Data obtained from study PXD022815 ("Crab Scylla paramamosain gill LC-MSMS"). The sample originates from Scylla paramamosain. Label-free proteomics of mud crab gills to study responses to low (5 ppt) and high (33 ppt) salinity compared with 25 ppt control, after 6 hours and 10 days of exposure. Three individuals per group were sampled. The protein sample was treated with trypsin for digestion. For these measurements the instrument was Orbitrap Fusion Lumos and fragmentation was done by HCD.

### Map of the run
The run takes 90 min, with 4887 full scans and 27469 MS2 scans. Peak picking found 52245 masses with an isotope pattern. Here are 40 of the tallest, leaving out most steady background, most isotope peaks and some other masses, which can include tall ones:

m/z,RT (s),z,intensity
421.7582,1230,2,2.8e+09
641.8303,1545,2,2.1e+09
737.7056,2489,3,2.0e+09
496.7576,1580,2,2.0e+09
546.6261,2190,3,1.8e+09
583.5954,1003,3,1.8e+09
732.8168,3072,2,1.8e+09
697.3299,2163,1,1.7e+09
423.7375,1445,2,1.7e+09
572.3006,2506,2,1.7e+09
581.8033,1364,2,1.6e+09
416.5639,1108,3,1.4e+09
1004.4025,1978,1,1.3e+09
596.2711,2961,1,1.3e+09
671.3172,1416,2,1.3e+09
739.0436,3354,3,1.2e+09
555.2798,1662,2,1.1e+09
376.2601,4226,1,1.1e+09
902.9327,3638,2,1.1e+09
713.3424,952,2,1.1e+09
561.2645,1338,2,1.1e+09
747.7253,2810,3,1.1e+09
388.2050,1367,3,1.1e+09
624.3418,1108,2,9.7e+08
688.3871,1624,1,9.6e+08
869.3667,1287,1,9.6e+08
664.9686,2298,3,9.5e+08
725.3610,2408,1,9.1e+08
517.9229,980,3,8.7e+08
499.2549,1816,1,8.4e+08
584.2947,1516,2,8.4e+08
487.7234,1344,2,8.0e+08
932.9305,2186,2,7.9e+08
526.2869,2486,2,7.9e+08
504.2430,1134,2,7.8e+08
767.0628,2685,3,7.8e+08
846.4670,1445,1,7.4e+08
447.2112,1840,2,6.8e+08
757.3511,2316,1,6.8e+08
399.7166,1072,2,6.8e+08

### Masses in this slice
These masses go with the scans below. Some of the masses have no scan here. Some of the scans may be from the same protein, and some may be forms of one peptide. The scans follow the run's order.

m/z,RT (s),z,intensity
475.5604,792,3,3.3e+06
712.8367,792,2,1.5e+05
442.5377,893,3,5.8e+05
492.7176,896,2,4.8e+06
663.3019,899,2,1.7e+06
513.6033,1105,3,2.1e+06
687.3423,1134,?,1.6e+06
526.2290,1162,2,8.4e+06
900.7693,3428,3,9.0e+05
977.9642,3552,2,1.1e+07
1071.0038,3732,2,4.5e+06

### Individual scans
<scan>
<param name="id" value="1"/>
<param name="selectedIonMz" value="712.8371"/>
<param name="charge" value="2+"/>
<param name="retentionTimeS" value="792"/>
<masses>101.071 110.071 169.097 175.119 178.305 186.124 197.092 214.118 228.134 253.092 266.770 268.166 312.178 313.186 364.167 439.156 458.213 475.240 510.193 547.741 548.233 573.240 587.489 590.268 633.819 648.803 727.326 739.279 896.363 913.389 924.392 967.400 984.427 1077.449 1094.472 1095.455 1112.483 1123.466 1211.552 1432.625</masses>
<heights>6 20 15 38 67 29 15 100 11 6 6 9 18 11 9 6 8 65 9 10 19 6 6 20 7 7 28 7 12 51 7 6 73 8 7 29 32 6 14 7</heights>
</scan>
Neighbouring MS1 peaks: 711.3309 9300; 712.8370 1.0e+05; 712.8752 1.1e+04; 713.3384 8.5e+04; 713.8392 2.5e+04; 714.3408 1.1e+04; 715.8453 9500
Suggested sequence: VNVQAGEHDYHR
ID confidence: 99%
Source protein: Tyrosinase copper-binding domain-containing protein (O3P69_004988, A0AAW0UDF1)
Identified fragments: {"immonium Q": 101.07, "immonium H": 110.07, "y1": 175.12, "a2": 186.12, "b2-NH3": 197.09, "b2": 214.12, "int. VQ": 228.13, "int. HD": 253.09, "y2": 312.18, "b3": 313.19, "int. GEHD": 439.16, "y3-NH3": 458.21, "y3": 475.24, "y9-H2O++": 547.74, "y9-NH3++": 548.23, "y4-NH3": 573.24, "y4": 590.27, "y5": 727.33, "y7-NH3": 896.36, "y7": 913.39, "y8-NH3": 967.40, "y8": 984.43, "y9-H2O": 1094.47, "y9-NH3": 1095.46, "y9": 1112.48, "y10": 1211.55}

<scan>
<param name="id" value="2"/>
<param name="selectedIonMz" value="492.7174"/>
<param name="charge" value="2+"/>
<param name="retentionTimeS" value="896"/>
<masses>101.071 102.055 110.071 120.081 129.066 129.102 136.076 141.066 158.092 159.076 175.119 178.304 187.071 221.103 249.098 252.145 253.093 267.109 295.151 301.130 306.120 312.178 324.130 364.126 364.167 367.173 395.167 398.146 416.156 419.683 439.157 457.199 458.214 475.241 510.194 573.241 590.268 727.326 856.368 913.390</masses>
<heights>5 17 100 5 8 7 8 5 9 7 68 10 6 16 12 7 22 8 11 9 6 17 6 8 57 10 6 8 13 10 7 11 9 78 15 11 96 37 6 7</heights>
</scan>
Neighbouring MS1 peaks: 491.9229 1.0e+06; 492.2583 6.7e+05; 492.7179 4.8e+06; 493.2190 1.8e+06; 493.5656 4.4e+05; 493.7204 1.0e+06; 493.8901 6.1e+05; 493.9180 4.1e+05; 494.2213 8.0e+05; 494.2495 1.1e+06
Against scan 1, this peptide measures about 440.24 Da lighter. Shared peaks include that scan's y1, y2, y3, y4, y5 and y7.
Suggested sequence: AGEHDYHR
ID confidence: 99%
Source protein: Tyrosinase copper-binding domain-containing protein (O3P69_004988, A0AAW0UDF1)
Identified fragments: {"a2": 101.07, "immonium E": 102.06, "immonium H": 110.07, "b2": 129.07, "immonium Y": 136.08, "y1-NH3": 158.09, "int. GE-CO": 159.08, "y1": 175.12, "int. GE": 187.07, "int. EH-H2O": 249.10, "int. HD": 253.09, "int. EH": 267.11, "y2-NH3": 295.15, "int. YH": 301.13, "int. GEH-H2O": 306.12, "y2": 312.18, "int. GEH": 324.13, "y5++": 364.17, "a4": 367.17, "b4": 395.17, "int. HDY": 416.16, "y6-H2O++": 419.68, "int. GEHD": 439.16, "y7++": 457.20, "y3-NH3": 458.21, "y3": 475.24, "b5": 510.19, "y4-NH3": 573.24, "y4": 590.27, "y5": 727.33, "y6": 856.37, "y7": 913.39}

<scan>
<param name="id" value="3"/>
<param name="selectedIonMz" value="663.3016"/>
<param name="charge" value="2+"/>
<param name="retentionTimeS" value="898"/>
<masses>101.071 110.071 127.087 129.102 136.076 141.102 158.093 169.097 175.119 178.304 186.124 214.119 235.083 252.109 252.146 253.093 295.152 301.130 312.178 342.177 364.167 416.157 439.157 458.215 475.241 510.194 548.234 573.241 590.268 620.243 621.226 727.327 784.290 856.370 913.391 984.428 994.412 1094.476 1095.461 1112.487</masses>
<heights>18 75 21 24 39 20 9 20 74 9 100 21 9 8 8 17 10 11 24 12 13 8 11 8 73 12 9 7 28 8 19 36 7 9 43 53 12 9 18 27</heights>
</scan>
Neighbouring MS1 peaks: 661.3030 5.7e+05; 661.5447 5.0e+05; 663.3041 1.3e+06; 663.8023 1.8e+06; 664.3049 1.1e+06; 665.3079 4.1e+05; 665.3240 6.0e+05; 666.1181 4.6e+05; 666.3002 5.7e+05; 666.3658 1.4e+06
Against scan 1, this peptide measures about 99.07 Da lighter. The peaks in common include scan 1's y1, y2, y3, y4, y5, y7, y8 and y9. Moved by the same mass: that scan's b3 to 214.12 (b2 here).
Suggested sequence: NVQAGEHDYHR
ID confidence: 99%
Source protein: Tyrosinase copper-binding domain-containing protein (O3P69_004988, A0AAW0UDF1)
Identified fragments: {"immonium Q": 101.07, "immonium H": 110.07, "immonium Y": 136.08, "y1-NH3": 158.09, "y1": 175.12, "a2": 186.12, "b2": 214.12, "int. HD": 253.09, "y2-NH3": 295.15, "int. YH": 301.13, "y2": 312.18, "b3": 342.18, "y5++": 364.17, "int. HDY": 416.16, "int. GEHD": 439.16, "y3-NH3": 458.22, "y3": 475.24, "y9-NH3++": 548.23, "y4-NH3": 573.24, "y4": 590.27, "y5": 727.33, "y6": 856.37, "y7": 913.39, "y8": 984.43, "y9-H2O": 1094.48, "y9-NH3": 1095.46, "y9": 1112.49}

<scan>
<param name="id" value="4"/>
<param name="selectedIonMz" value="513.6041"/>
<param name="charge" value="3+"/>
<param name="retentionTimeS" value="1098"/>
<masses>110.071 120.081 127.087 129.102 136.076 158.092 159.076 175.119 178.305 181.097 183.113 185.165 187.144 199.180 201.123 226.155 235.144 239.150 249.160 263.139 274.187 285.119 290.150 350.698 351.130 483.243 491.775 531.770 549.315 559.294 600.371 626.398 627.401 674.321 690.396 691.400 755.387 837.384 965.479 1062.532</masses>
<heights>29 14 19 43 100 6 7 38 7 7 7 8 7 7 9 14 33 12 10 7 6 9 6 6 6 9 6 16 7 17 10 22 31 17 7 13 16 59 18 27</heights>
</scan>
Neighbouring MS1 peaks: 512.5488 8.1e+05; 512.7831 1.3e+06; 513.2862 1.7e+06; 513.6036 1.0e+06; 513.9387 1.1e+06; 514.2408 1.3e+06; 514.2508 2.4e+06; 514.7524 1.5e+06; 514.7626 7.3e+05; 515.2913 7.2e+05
Suggested sequence: VYLTPKYDNNGVR
ID confidence: 99%
Source protein: Tyrosinase copper-binding domain-containing protein (O3P69_004988, A0AAW0UDF1)
Identified fragments: {"immonium Y": 136.08, "y1-NH3": 158.09, "y1": 175.12, "int. PK": 226.16, "a2": 235.14, "b2": 263.14, "y2": 274.19, "y8++": 483.24, "y9++": 531.77, "y5": 559.29, "y6": 674.32, "y7": 837.38, "y8": 965.48, "y9": 1062.53}

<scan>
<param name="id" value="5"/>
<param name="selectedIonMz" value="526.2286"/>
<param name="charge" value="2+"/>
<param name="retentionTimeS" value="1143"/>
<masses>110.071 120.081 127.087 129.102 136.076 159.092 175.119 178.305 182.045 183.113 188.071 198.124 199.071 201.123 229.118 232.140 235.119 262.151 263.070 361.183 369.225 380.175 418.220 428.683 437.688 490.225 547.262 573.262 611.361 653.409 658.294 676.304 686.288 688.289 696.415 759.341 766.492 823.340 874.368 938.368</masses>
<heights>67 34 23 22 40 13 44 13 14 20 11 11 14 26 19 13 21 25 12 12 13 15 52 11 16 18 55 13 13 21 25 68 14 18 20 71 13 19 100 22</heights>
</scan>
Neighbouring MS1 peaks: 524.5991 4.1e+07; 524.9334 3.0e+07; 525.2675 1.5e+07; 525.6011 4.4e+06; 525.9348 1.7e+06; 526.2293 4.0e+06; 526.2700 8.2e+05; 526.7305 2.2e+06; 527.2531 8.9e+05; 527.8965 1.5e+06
Suggested sequence: LDM[+15.9949]EEGRW
ID confidence: 99%
Source protein: Tyrosinase copper-binding domain-containing protein (O3P69_004988, A0AAW0UDF1)
Identified fragments: {"immonium W": 159.09, "a2": 201.12, "b2": 229.12, "y3": 418.22, "y4": 547.26, "y5-H2O": 658.29, "y5": 676.30, "y6-CH4SO": 759.34, "y6": 823.34, "y7-CH4SO": 874.37, "y7": 938.37}

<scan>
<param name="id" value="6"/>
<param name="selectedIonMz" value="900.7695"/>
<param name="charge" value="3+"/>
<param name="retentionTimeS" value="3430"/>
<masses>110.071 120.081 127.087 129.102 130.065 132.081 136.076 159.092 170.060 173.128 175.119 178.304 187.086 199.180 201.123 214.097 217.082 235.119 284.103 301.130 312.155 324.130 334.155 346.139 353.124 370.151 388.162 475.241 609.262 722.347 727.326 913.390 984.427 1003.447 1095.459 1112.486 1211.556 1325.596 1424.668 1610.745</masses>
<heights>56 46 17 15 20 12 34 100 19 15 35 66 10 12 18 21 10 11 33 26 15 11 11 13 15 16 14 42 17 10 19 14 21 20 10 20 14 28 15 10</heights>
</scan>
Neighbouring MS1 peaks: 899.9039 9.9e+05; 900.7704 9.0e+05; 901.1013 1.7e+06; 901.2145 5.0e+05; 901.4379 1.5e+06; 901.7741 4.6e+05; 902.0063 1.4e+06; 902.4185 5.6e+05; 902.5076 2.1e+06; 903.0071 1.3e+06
Against scan 1, the neutral mass is about 1275.63 Da heavier. Shared peaks include scan 1's y1, y3, y5, y7, y8, y9 and y10.
Suggested sequence: WNSILLDTFWVNVQAGEHDYHR
ID confidence: 99%
Source protein: Tyrosinase copper-binding domain-containing protein (O3P69_004988, A0AAW0UDF1)
Identified fragments: {"immonium H": 110.07, "immonium F": 120.08, "immonium Y": 136.08, "immonium W": 159.09, "int. SI-CO": 173.13, "y1": 175.12, "int. SI": 201.12, "int. DT": 217.08, "b2-NH3": 284.10, "b2": 301.13, "int. GEH": 324.13, "int. FW": 334.16, "b3-H2O": 370.15, "b3": 388.16, "y3": 475.24, "y5": 727.33, "y7": 913.39, "y8": 984.43, "y9-NH3": 1095.46, "y9": 1112.49, "y10": 1211.56, "y11": 1325.60, "y12": 1424.67, "y13": 1610.75}

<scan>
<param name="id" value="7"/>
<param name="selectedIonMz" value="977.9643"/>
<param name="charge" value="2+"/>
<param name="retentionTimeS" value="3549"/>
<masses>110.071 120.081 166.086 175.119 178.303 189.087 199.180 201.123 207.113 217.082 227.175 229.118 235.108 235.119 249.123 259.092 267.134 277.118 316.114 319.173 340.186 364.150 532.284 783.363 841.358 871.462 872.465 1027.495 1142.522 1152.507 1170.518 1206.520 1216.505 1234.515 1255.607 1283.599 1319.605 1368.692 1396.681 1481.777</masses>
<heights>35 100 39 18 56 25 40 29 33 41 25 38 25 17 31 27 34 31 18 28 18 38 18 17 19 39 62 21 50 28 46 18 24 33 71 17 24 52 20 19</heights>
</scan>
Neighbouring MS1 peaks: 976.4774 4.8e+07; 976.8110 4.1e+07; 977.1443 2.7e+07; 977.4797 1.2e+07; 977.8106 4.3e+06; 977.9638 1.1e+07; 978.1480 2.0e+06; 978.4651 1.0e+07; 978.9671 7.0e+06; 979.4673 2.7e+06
Suggested sequence: LDM[+15.9949]EEGRWNSILLDTF
ID confidence: 75%
Source protein: Tyrosinase copper-binding domain-containing protein (O3P69_004988, A0AAW0UDF1), if the peptide is right
Identified fragments: {"immonium F": 120.08, "y1": 166.09, "a2": 201.12, "b2": 229.12, "y2-H2O": 249.12, "y2": 267.13, "int. EEG": 316.11, "y3-H2O": 364.15, "b7-CH4SO": 783.36, "b10-CH4SO": 1170.52, "a10": 1206.52, "b10-H2O": 1216.51, "b10": 1234.52, "b11-CH4SO": 1283.60, "b12-CH4SO": 1396.68}

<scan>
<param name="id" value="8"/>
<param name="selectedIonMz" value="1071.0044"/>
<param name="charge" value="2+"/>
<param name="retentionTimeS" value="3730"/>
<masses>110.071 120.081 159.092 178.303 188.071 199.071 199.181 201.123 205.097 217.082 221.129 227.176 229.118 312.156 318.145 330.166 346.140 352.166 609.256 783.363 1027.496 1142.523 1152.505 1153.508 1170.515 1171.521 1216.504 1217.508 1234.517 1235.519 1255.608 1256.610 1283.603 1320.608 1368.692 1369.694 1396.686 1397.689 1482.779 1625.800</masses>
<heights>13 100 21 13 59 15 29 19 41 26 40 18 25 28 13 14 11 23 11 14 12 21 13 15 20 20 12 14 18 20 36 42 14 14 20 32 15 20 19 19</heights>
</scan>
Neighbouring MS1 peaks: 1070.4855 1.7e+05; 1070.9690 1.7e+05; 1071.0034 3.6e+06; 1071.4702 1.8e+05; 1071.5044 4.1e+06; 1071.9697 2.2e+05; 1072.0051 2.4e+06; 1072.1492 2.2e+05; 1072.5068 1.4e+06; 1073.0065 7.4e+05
Suggested sequence: LDM[+15.9949]EEGRWNSILLDTFW
ID confidence: 80%
Source protein: Tyrosinase copper-binding domain-containing protein (O3P69_004988, A0AAW0UDF1), if the peptide is right
Identified fragments: {"immonium F": 120.08, "immonium W": 159.09, "a2": 201.12, "y1": 205.10, "b2": 229.12, "b3-CH4SO": 312.16, "int. LDT": 330.17, "y2": 352.17, "b10-NH3++": 609.26, "b7-CH4SO": 783.36, "b10-CH4SO": 1170.52, "b10-CH4SO M+1": 1171.52, "b10-H2O": 1216.50, "b10-NH3": 1217.51, "b10": 1234.52, "b10 M+1": 1235.52, "b11-CH4SO": 1283.60, "b12-CH4SO": 1396.69, "b12-CH4SO M+1": 1397.69}

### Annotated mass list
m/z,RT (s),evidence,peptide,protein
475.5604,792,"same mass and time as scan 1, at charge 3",VNVQAGEHDYHR,Tyrosinase copper-binding domain-containing protein (A0AAW0UDF1)
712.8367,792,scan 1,VNVQAGEHDYHR,Tyrosinase copper-binding domain-containing protein (A0AAW0UDF1)
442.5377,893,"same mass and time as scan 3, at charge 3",NVQAGEHDYHR,Tyrosinase copper-binding domain-containing protein (A0AAW0UDF1)
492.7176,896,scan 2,AGEHDYHR,Tyrosinase copper-binding domain-containing protein (A0AAW0UDF1)
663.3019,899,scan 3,NVQAGEHDYHR,Tyrosinase copper-binding domain-containing protein (A0AAW0UDF1)
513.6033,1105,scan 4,VYLTPKYDNNGVR,Tyrosinase copper-binding domain-containing protein (A0AAW0UDF1)
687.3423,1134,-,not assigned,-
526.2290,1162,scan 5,LDM[+15.9949]EEGRW,Tyrosinase copper-binding domain-containing protein (A0AAW0UDF1)
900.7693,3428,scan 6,WNSILLDTFWVNVQAGEHDYHR,Tyrosinase copper-binding domain-containing protein (A0AAW0UDF1)
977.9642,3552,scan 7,LDM[+15.9949]EEGRWNSILLDTF (uncertain),"Tyrosinase copper-binding domain-containing protein (A0AAW0UDF1), if the peptide is right"
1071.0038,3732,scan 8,LDM[+15.9949]EEGRWNSILLDTFW (uncertain),"Tyrosinase copper-binding domain-containing protein (A0AAW0UDF1), if the peptide is right"

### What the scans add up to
- Scans 1, 2, 3, 4, 5 and 6: 6 peptides of Tyrosinase copper-binding domain-containing protein (O3P69_004988, A0AAW0UDF1). These scans cover residues 490-531 of its 834 residues. Scans 7 and 8 may belong here too.